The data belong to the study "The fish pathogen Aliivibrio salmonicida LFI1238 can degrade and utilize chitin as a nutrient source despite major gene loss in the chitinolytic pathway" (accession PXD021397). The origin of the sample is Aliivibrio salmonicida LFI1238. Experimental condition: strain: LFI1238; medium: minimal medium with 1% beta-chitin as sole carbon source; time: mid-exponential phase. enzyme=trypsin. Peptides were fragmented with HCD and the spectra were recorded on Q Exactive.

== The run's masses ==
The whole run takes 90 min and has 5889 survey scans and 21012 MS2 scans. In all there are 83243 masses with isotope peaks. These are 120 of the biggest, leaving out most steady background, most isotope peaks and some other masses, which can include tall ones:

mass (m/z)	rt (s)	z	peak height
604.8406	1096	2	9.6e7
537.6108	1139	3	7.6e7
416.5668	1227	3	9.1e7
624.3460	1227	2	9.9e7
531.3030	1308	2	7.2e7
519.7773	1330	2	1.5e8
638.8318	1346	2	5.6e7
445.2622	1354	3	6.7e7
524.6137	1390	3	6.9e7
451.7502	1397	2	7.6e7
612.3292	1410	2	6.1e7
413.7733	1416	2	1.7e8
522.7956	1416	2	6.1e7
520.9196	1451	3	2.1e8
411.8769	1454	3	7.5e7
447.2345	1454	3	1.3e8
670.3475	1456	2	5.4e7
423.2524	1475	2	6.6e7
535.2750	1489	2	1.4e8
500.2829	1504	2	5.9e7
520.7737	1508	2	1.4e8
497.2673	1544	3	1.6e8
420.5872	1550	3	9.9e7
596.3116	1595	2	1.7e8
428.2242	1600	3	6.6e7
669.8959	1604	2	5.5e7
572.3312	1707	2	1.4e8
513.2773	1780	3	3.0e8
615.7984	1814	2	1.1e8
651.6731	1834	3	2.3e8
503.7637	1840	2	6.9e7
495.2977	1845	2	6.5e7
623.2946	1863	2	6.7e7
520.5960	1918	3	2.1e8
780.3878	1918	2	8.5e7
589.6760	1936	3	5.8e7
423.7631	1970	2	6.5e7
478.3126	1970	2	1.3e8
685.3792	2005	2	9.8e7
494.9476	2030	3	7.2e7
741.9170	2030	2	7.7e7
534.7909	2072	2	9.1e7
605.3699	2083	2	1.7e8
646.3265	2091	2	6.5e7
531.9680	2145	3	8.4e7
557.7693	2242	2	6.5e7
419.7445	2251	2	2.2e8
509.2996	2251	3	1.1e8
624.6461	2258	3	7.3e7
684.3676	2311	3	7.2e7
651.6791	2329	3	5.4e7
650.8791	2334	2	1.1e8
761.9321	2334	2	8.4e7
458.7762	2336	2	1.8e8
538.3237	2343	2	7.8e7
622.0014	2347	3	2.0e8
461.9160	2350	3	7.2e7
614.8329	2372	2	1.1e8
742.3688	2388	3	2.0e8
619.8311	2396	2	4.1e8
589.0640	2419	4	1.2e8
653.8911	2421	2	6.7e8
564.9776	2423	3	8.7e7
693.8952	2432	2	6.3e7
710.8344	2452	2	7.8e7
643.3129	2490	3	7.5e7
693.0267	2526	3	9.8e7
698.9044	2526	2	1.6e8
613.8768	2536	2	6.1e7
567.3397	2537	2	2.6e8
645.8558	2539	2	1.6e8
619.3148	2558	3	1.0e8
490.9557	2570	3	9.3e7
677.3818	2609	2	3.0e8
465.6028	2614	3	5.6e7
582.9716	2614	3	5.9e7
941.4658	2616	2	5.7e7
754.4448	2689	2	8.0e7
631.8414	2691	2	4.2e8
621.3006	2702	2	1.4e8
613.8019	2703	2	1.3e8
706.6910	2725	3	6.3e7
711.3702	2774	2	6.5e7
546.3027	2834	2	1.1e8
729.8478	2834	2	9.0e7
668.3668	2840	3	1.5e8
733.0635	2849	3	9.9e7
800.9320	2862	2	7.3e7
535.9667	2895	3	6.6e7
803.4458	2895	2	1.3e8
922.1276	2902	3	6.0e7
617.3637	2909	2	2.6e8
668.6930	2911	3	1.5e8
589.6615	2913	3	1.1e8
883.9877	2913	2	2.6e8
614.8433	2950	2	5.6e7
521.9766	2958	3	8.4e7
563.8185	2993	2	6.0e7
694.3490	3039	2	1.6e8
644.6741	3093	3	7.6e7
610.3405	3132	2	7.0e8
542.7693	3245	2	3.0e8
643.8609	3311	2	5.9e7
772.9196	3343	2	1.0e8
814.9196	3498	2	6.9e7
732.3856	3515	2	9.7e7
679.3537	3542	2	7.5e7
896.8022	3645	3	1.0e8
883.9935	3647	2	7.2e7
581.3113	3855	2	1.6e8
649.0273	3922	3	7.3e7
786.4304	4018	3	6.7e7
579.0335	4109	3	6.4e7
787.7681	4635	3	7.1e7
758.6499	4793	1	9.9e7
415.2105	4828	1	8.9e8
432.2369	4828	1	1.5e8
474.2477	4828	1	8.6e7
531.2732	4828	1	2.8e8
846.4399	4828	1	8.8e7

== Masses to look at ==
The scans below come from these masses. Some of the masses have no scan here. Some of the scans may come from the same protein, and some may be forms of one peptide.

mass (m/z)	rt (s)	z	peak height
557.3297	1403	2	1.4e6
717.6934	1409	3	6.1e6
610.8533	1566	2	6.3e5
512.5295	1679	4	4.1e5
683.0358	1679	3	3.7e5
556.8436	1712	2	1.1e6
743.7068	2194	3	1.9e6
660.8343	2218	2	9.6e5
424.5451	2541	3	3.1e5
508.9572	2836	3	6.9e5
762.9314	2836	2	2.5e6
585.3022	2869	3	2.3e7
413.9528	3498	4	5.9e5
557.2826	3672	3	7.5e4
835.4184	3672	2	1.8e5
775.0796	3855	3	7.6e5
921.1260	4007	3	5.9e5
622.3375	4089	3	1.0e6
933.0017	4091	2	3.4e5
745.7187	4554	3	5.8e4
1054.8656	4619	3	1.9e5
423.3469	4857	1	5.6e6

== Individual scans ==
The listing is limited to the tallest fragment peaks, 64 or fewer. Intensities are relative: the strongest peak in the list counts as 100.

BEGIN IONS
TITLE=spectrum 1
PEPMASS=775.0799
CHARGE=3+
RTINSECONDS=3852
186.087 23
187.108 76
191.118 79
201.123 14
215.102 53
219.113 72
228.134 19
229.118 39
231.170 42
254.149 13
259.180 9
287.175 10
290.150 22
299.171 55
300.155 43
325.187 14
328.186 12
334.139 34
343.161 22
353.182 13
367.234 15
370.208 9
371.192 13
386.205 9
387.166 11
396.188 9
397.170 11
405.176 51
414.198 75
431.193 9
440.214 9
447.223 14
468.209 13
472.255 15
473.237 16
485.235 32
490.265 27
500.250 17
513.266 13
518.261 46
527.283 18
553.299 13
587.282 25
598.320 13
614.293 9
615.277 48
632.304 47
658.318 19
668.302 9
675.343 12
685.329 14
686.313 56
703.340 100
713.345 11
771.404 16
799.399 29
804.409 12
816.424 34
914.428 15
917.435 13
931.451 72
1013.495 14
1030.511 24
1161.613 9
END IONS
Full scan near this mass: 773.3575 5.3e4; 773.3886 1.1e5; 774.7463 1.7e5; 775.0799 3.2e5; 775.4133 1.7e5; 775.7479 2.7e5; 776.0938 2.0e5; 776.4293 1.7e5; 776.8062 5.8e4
Rank 1: unidentified

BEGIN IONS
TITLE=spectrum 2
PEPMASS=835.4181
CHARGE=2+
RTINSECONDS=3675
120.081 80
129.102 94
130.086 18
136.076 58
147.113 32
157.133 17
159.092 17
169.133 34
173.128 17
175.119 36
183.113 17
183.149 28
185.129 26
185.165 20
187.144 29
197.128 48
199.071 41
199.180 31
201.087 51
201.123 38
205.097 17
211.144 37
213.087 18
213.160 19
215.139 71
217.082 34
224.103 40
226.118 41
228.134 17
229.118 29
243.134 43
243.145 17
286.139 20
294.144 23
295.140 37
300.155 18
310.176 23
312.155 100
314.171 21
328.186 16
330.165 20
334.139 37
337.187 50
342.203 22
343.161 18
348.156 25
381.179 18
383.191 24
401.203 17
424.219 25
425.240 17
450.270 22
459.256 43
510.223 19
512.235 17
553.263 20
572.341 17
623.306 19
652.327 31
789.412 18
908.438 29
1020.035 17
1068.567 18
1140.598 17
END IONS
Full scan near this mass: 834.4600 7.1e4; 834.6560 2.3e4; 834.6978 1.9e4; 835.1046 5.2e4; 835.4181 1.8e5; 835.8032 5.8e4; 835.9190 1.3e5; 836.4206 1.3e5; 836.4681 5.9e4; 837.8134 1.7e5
Rank 1: ESIAEFIEVVENKY (high)
Protein: Acetyltransferase (VSAL_I3048, B6EHF3)
Marked peaks:
mz,ion
310.176,y2
424.219,y3
553.263,y4
652.327,y5
1140.598,y9
217.082,b2
330.165,b3
401.203,b4
199.071,b2-H2O
312.155,b3-H2O
383.191,b4-H2O
512.235,b5-H2O
314.171,internal IAE
328.186,internal EVV
342.203,internal IEV
343.161,internal VEN
348.156,internal AEF
120.081,imm(F)
136.076,imm(Y)

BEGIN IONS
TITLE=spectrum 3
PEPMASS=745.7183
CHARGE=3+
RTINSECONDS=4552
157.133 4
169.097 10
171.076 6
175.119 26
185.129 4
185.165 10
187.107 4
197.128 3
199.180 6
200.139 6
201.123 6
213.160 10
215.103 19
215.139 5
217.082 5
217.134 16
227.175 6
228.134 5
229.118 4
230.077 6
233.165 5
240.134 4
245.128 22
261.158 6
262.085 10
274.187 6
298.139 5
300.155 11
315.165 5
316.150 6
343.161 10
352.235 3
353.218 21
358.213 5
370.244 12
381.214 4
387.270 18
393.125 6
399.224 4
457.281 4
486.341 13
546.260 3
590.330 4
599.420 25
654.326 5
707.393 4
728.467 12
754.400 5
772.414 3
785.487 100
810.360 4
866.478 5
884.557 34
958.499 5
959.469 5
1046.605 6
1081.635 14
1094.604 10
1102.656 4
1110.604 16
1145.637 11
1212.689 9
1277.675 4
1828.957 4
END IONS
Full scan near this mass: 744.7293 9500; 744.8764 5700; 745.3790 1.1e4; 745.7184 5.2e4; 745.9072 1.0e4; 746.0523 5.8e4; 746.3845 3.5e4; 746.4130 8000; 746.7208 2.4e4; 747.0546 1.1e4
Rank 1: VDTSTLDNIMNM(ox)VGELVLVR (fairly high) or VDTSTLDNIM(ox)NMVGELVLVR (very low)
Same sequence; the site is what is uncertain.
Protein: Chemotaxis protein CheA (cheA, B6EJB7)
Marked peaks, assuming the first:
mz,ion
175.119,y1
274.187,y2
387.270,y3
486.341,y4
599.420,y5
728.467,y6
785.487,y7
884.557,y8
1145.637,y10
215.103,b2
316.150,b3
959.469,b9
370.244,y3-NH3
1081.635,y10-CH4SO
298.139,b3-H2O
187.107,a2
185.165,internal LV-CO
197.128,internal TL-H2O
200.139,internal NI-CO
201.123,internal LD-CO
213.160,internal LV
215.139,internal TL
217.082,internal DT
228.134,internal NI
229.118,internal LD
230.077,internal DN
262.085,internal NM(ox)
300.155,internal GEL
343.161,internal LDN
393.125,internal MNM(ox)
399.224,internal VGEL

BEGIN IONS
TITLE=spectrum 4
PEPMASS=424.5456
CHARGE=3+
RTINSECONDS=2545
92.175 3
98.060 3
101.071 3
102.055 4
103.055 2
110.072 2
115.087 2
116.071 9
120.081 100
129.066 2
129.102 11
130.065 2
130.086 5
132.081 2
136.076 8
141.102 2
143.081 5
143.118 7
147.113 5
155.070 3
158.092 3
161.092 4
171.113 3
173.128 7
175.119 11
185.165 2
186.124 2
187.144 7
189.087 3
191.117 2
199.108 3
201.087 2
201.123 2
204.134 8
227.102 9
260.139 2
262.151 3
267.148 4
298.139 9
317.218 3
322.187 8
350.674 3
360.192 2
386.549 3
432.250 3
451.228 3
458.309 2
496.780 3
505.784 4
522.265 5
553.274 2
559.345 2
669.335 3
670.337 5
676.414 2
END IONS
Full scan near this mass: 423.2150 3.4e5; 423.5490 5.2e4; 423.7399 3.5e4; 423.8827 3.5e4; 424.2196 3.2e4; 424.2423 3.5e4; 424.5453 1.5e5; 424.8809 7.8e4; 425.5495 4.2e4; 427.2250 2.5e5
Rank 1: unassigned

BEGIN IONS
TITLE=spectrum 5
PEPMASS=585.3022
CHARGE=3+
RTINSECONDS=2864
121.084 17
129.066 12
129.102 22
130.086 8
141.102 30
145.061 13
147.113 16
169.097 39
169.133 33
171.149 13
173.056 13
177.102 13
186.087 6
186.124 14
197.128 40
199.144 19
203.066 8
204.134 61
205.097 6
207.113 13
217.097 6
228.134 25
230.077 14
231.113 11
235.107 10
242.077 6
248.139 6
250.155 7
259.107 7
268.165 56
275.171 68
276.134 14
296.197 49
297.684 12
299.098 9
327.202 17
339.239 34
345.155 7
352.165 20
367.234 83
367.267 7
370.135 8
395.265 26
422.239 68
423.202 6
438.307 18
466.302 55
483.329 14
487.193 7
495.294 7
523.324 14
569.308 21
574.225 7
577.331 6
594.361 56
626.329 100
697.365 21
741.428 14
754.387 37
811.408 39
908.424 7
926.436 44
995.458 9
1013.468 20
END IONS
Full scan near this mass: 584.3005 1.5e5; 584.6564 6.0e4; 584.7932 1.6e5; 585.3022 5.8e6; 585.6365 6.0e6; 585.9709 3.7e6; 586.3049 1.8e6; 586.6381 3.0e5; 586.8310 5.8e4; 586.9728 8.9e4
Rank 1: unknown

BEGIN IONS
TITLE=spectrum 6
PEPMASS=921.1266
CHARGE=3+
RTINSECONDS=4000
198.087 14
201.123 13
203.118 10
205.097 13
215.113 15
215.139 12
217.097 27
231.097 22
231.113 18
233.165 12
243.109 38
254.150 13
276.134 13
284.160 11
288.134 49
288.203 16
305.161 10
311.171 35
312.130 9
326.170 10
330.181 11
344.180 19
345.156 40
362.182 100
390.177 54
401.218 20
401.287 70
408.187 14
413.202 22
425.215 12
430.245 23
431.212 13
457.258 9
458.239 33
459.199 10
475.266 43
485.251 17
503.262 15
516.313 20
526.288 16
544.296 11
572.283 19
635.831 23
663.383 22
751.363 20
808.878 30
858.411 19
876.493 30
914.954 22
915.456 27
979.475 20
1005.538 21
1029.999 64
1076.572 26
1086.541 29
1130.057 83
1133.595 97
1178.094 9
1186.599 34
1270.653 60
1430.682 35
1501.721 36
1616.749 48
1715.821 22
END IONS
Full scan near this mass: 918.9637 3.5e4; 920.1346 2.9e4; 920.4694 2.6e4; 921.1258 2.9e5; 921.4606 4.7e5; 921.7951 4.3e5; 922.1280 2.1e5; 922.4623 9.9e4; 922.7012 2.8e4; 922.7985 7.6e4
Rank 1: GGAGFLSLTELVDAC(cam)HGAENVFDILR (high)
Protein: Chemotaxis protein CheA (cheA, B6EJB7)
Marked peaks:
mz,ion
288.203,y2
401.287,y3
516.313,y4
663.383,y5
876.493,y7
1005.538,y8
1076.572,y9
1133.595,y10
1270.653,y11
635.831,y11²⁺
1430.682,y12
1501.721,y13
751.363,y13²⁺
1616.749,y14
808.878,y14²⁺
1715.821,y15
858.411,y15²⁺
914.954,y16²⁺
979.475,y17²⁺
1029.999,y18²⁺
1086.541,y19²⁺
1130.057,y20²⁺
1186.599,y21²⁺
243.109,b4
390.177,b5
503.262,b6
1178.094,y21-NH3²⁺
485.251,b6-H2O
572.283,b7-H2O
215.113,a4
362.182,a5
475.266,a6
915.456,p-NH3³⁺
201.123,internal LS
205.097,internal GF
215.139,internal LT
231.097,internal TE
276.134,internal AGF
326.170,internal LTE-H2O
344.180,internal LTE
431.212,internal SLTE

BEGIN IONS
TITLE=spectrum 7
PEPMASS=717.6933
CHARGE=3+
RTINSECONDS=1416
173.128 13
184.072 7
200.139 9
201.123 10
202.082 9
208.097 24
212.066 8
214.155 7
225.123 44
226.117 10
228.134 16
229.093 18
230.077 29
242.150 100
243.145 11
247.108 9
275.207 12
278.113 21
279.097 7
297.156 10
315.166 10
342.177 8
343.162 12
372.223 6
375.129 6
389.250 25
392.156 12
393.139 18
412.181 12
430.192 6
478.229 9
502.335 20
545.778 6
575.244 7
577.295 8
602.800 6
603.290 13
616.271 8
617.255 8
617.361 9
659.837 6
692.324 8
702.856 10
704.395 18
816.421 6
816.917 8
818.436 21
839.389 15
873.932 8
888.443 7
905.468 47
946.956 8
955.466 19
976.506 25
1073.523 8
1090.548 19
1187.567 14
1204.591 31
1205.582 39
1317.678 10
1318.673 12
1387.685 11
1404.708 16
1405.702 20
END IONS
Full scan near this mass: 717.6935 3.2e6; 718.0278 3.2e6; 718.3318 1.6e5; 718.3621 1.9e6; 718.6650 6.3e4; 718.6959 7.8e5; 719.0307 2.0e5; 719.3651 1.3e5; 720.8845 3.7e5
Rank 1: unknown

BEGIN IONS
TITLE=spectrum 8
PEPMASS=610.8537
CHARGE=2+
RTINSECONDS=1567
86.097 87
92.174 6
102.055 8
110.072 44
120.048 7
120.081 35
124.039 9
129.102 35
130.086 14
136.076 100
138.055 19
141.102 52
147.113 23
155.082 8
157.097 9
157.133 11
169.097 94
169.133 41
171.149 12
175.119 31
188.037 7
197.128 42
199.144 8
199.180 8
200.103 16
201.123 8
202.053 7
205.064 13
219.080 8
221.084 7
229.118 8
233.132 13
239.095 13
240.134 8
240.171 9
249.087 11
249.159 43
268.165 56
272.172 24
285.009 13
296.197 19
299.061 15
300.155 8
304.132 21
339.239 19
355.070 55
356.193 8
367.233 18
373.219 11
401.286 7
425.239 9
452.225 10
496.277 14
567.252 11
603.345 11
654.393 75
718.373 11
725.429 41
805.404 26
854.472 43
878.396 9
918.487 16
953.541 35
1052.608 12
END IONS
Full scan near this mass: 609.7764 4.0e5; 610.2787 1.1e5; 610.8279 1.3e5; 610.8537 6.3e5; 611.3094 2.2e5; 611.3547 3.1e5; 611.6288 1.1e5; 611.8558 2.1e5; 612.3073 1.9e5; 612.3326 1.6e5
Rank 1: APVVEAPLAPTR (high)
Protein: Chemotaxis protein CheA (cheA, B6EJB7)
Marked peaks:
mz,ion
175.119,y1
373.219,y3
654.393,y6
725.429,y7
854.472,y8
953.541,y9
1052.608,y10
169.097,b2
268.165,b3
367.233,b4
496.277,b5
356.193,y3-NH3
141.102,a2
240.171,a3
339.239,a4
296.197,internal PVV
300.155,internal VEA
425.239,internal PVVE
86.097,imm(L/I)
102.055,imm(E)

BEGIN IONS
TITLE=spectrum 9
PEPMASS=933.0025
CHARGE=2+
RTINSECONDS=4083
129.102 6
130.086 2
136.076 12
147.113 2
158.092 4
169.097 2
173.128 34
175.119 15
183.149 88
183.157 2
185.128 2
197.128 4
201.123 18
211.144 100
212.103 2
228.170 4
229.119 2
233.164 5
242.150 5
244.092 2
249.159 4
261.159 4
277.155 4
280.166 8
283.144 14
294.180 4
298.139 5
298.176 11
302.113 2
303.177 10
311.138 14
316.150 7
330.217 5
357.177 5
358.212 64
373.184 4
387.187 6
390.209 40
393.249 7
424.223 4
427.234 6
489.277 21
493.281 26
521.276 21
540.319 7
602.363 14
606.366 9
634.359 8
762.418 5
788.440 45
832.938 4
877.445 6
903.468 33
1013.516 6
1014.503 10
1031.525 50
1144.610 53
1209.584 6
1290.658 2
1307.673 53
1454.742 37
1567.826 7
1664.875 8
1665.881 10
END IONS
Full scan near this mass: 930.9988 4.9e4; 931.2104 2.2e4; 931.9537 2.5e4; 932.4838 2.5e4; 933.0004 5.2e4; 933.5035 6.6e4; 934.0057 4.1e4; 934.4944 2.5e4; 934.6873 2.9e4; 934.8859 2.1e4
Rank 1: SIPLFYLQDWLVSGAR (high)
Protein: Chemotaxis protein CheA (cheA, B6EJB7)
Marked peaks:
mz,ion
175.119,y1
303.177,y3
390.209,y4
489.277,y5
602.363,y6
788.440,y7
903.468,y8
1031.525,y9
1144.610,y10
1307.673,y11
1454.742,y12
1567.826,y13
1664.875,y14
832.938,y14²⁺
201.123,b2
298.176,b3
158.092,y1-NH3
373.184,y4-NH3
1013.516,y9-H2O
1014.503,y9-NH3
1290.658,y11-NH3
280.166,b3-H2O
393.249,b4-H2O
540.319,b5-H2O
173.128,a2
183.149,internal IP-CO
211.144,internal IP
233.164,internal LF-CO
242.150,internal LQ
244.092,internal QD
249.159,internal YL-CO
261.159,internal LF
277.155,internal YL
283.144,internal FY-CO
302.113,internal DW
311.138,internal FY
357.177,internal LQD
358.212,internal PLF
424.223,internal LFY
521.276,internal PLFY
634.359,internal PLFYL
762.418,internal PLFYLQ
136.076,imm(Y)
1665.881,y14 iso1

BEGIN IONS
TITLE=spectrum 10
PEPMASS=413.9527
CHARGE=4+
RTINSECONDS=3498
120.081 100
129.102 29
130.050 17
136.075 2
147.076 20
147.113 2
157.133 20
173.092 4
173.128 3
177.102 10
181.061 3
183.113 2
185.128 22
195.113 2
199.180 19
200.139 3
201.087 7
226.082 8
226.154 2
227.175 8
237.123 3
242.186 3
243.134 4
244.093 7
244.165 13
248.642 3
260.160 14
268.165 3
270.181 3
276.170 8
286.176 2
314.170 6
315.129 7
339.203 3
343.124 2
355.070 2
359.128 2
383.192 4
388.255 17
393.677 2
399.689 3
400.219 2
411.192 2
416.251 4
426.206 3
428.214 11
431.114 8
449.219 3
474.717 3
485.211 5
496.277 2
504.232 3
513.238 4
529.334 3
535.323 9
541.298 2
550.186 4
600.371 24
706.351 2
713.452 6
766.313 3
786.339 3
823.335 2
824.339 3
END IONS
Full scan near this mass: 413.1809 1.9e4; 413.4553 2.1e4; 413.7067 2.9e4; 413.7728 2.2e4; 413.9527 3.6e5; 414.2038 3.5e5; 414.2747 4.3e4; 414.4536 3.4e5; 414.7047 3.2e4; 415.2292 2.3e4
Rank 1: no peptide assigned

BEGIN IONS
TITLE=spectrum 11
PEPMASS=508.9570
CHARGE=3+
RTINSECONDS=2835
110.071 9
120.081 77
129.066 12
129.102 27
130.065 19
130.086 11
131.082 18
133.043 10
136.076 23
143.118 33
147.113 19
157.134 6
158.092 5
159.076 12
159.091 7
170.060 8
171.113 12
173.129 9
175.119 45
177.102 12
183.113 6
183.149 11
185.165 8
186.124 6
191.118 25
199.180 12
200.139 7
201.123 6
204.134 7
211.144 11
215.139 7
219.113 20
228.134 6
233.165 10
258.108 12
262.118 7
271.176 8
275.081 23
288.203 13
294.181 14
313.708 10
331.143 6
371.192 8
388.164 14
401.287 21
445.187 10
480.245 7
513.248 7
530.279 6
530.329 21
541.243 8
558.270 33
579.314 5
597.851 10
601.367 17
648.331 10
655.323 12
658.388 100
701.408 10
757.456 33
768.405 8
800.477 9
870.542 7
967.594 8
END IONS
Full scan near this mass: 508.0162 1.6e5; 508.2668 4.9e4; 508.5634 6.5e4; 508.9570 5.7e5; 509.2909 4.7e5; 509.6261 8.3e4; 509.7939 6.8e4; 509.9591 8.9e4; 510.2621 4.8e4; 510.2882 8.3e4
Rank 1: AVC(cam)NLPLVGAELIR (high)
Protein: N5-carboxyaminoimidazole ribonucleotide synthase (purK, B6EP26)
Marked peaks:
mz,ion
175.119,y1
288.203,y2
401.287,y3
530.329,y4
601.367,y5
658.388,y6
757.456,y7
870.542,y8
967.594,y9
171.113,b2
331.143,b3
445.187,b4
558.270,b5
655.323,b6
768.405,b7
158.092,y1-NH3
271.176,y2-NH3
541.243,b5-NH3
143.118,a2
530.279,a5
129.066,internal GA
183.149,internal LP-CO
200.139,internal NL-CO
211.144,internal LP
228.134,internal NL
258.108,internal GAE
275.081,internal C(cam)N
371.192,internal GAEL
388.164,internal C(cam)NL
133.043,imm(C(cam))

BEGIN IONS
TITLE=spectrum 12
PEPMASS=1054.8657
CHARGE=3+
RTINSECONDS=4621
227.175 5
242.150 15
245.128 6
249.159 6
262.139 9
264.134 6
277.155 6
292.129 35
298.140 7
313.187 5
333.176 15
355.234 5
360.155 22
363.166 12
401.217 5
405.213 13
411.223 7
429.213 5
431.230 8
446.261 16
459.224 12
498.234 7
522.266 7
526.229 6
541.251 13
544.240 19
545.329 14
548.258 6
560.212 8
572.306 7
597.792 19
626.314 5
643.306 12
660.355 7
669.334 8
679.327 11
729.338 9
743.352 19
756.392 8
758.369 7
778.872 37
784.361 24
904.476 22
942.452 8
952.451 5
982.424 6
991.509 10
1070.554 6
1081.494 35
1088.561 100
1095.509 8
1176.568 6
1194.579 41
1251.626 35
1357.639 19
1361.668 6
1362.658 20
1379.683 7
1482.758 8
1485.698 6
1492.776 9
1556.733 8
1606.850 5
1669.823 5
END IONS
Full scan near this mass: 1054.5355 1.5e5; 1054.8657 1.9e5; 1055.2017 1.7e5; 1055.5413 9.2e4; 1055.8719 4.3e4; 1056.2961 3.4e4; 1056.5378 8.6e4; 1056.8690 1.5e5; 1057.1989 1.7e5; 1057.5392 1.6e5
Rank 1: VGDLHFDPAELYQALLQYPSPFDVIADK at M+1 (high)
Protein: Acetyltransferase (VSAL_I3048, B6EHF3)
Marked peaks:
mz,ion
262.139,y2
333.176,y3
446.261,y4
545.329,y5
660.355,y6
904.476,y8
991.509,y9
1088.561,y10
1251.626,y11
626.314,y11²⁺
1379.683,y12
1492.776,y13
522.266,b5
669.334,b6
784.361,b7
952.451,b9
1081.494,b10
541.251,b10²⁺
1194.579,b11
597.792,b11²⁺
1357.639,b12
679.327,b12²⁺
1485.698,b13
743.352,b13²⁺
1556.733,b14
778.872,b14²⁺
1669.823,b15
1070.554,y10-H2O
1361.668,y12-H2O
1362.658,y12-NH3
1176.568,b11-H2O
227.175,internal LL
242.150,internal LQ
245.128,internal PF
249.159,internal LY-CO
264.134,internal YQ-CO
277.155,internal LY
292.129,internal YQ
298.140,internal PAE
313.187,internal QAL
355.234,internal LLQ
360.155,internal FDP
363.166,internal YQA
405.213,internal LYQ
411.223,internal PAEL
429.213,internal PSPF
459.224,internal PFDV
544.240,internal PSPFD
572.306,internal PFDVI
643.306,internal PSPFDV

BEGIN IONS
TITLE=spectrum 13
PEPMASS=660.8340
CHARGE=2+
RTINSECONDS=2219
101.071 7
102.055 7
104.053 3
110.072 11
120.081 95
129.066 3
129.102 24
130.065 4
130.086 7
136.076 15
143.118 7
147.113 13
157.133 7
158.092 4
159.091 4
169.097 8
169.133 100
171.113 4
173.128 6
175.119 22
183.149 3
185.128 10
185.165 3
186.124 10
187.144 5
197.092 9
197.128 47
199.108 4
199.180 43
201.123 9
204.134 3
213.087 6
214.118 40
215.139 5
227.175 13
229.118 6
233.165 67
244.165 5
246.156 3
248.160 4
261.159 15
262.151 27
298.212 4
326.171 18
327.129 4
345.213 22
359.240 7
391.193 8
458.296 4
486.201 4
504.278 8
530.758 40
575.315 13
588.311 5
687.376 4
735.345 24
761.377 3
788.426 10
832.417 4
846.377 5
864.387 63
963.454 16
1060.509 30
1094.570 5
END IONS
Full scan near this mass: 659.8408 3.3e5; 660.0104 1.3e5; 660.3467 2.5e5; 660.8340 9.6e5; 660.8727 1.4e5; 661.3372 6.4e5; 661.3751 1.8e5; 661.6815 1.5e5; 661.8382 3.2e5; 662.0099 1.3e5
Rank 1: FLPVEC(cam)ALESR (high)
Protein: Glutamate 5-kinase (proB, B6EIF1)
Marked peaks:
mz,ion
175.119,y1
262.151,y2
391.193,y3
504.278,y4
575.315,y5
735.345,y6
864.387,y7
963.454,y8
1060.509,y9
530.758,y9²⁺
261.159,b2
158.092,y1-NH3
846.377,y7-H2O
233.165,a2
157.133,internal AL-CO
169.133,internal PV-CO
185.128,internal AL
197.128,internal PV
201.123,internal VE-CO
229.118,internal VE
326.171,internal PVE
486.201,internal PVEC(cam)
102.055,imm(E)
120.081,imm(F)

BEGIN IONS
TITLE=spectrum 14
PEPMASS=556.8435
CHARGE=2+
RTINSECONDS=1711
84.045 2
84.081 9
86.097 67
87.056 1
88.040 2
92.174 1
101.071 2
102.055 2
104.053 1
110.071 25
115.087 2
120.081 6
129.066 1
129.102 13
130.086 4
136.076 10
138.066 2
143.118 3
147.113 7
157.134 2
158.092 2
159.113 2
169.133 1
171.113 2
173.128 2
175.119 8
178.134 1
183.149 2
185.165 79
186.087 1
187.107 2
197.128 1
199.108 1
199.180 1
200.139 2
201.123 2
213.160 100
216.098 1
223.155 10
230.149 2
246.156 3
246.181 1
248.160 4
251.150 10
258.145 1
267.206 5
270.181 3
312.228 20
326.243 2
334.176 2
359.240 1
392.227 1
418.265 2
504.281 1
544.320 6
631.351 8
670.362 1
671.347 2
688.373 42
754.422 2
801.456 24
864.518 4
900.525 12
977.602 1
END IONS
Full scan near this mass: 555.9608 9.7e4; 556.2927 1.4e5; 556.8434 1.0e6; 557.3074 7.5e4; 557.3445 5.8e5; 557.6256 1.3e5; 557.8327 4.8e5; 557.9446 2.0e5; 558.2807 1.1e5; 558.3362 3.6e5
Rank 1: VLVLGSGQLAR (high)
Protein: N5-carboxyaminoimidazole ribonucleotide synthase (purK, B6EP26)
Marked peaks:
mz,ion
175.119,y1
246.156,y2
359.240,y3
544.320,y5
631.351,y6
688.373,y7
801.456,y8
900.525,y9
213.160,b2
312.228,b3
158.092,y1-NH3
670.362,y7-H2O
671.347,y7-NH3
392.227,y8-H2O²⁺
185.165,a2
143.118,internal LG-CO
171.113,internal LG
186.087,internal GQ
258.145,internal LGS
270.181,internal VLG
326.243,internal LVL
84.045,imm(Q-NH3)
86.097,imm(L/I)
101.071,imm(Q)
Looks chimeric with: HLGYILGITK, charge 2, m/z 557.84; its peaks: y1 147.113, y2 248.160, b2 251.150, y4 418.265, b7 754.422, y8 864.518, y9 977.602

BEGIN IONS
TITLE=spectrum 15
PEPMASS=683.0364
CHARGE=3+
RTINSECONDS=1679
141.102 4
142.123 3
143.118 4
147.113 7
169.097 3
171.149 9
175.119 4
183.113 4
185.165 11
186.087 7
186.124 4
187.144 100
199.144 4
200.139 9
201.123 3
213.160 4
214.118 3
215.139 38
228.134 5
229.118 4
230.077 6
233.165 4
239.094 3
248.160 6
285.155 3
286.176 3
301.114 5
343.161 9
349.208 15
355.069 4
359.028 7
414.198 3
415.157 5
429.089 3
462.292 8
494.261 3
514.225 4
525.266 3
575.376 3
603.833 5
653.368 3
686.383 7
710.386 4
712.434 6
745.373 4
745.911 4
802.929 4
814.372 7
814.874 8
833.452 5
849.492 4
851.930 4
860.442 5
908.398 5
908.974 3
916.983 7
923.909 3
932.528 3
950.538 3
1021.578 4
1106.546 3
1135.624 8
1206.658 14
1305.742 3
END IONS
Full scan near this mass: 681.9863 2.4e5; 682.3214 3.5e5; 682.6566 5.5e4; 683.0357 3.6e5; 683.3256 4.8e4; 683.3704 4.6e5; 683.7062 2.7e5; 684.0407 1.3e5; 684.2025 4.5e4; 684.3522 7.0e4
Rank 1: TLLDNANVANATHHIITTK (high)
Protein: N5-carboxyaminoimidazole ribonucleotide synthase (purK, B6EP26)
Marked peaks:
mz,ion
147.113,y1
248.160,y2
349.208,y3
462.292,y4
575.376,y5
712.434,y6
849.492,y7
950.538,y8
1021.578,y9
1135.624,y10
1206.658,y11
603.833,y11²⁺
653.368,y12²⁺
710.386,y13²⁺
745.911,y14²⁺
802.929,y15²⁺
860.442,y16²⁺
916.983,y17²⁺
215.139,b2
932.528,y8-H2O
851.930,y16-NH3²⁺
187.144,a2
186.087,internal NA
186.124,internal NV-CO
201.123,internal LD-CO
214.118,internal NV
229.118,internal LD
230.077,internal DN
285.155,internal ANV
301.114,internal DNA
343.161,internal LDN
414.198,internal LDNA
415.157,internal DNAN

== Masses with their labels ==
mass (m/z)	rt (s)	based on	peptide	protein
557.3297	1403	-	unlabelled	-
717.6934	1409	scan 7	unlabelled	-
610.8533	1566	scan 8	APVVEAPLAPTR	cheA
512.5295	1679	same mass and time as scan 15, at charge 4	TLLDNANVANATHHIITTK	purK
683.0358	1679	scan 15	TLLDNANVANATHHIITTK	purK
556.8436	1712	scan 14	VLVLGSGQLAR	purK
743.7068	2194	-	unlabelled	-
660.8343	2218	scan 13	FLPVEC(cam)ALESR	proB
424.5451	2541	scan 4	unlabelled	-
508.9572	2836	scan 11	AVC(cam)NLPLVGAELIR	purK
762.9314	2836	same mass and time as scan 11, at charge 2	AVC(cam)NLPLVGAELIR	purK
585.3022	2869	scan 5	unlabelled	-
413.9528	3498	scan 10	unlabelled	-
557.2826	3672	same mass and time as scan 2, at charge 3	ESIAEFIEVVENKY	Acetyltransferase (B6EHF3)
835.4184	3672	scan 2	ESIAEFIEVVENKY	Acetyltransferase (B6EHF3)
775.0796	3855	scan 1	unlabelled	-
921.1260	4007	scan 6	GGAGFLSLTELVDAC(cam)HGAENVFDILR	cheA
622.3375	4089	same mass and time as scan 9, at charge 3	SIPLFYLQDWLVSGAR	cheA
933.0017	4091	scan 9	SIPLFYLQDWLVSGAR	cheA
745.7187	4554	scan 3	VDTSTLDNIMNM(ox)VGELVLVR (site uncertain)	cheA
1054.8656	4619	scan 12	VGDLHFDPAELYQALLQYPSPFDVIADK at M+1	Acetyltransferase (B6EHF3)
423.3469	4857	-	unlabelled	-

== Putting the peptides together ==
- Scans 2 and 12: 2 peptides of Acetyltransferase (VSAL_I3048, B6EHF3). These scans cover residues 166-193 and 304-317 of its 317 residues.
- Scans 3, 6, 8 and 9: 4 peptides of Chemotaxis protein CheA (cheA, B6EJB7). These scans cover residues 53-78, 298-309, 340-359 and 631-646 of its 723 residues.
- Scans 11, 14 and 15: 3 peptides of N5-carboxyaminoimidazole ribonucleotide synthase (purK, B6EP26). These scans cover residues 4-14, 99-117 and 287-300 of its 372 residues.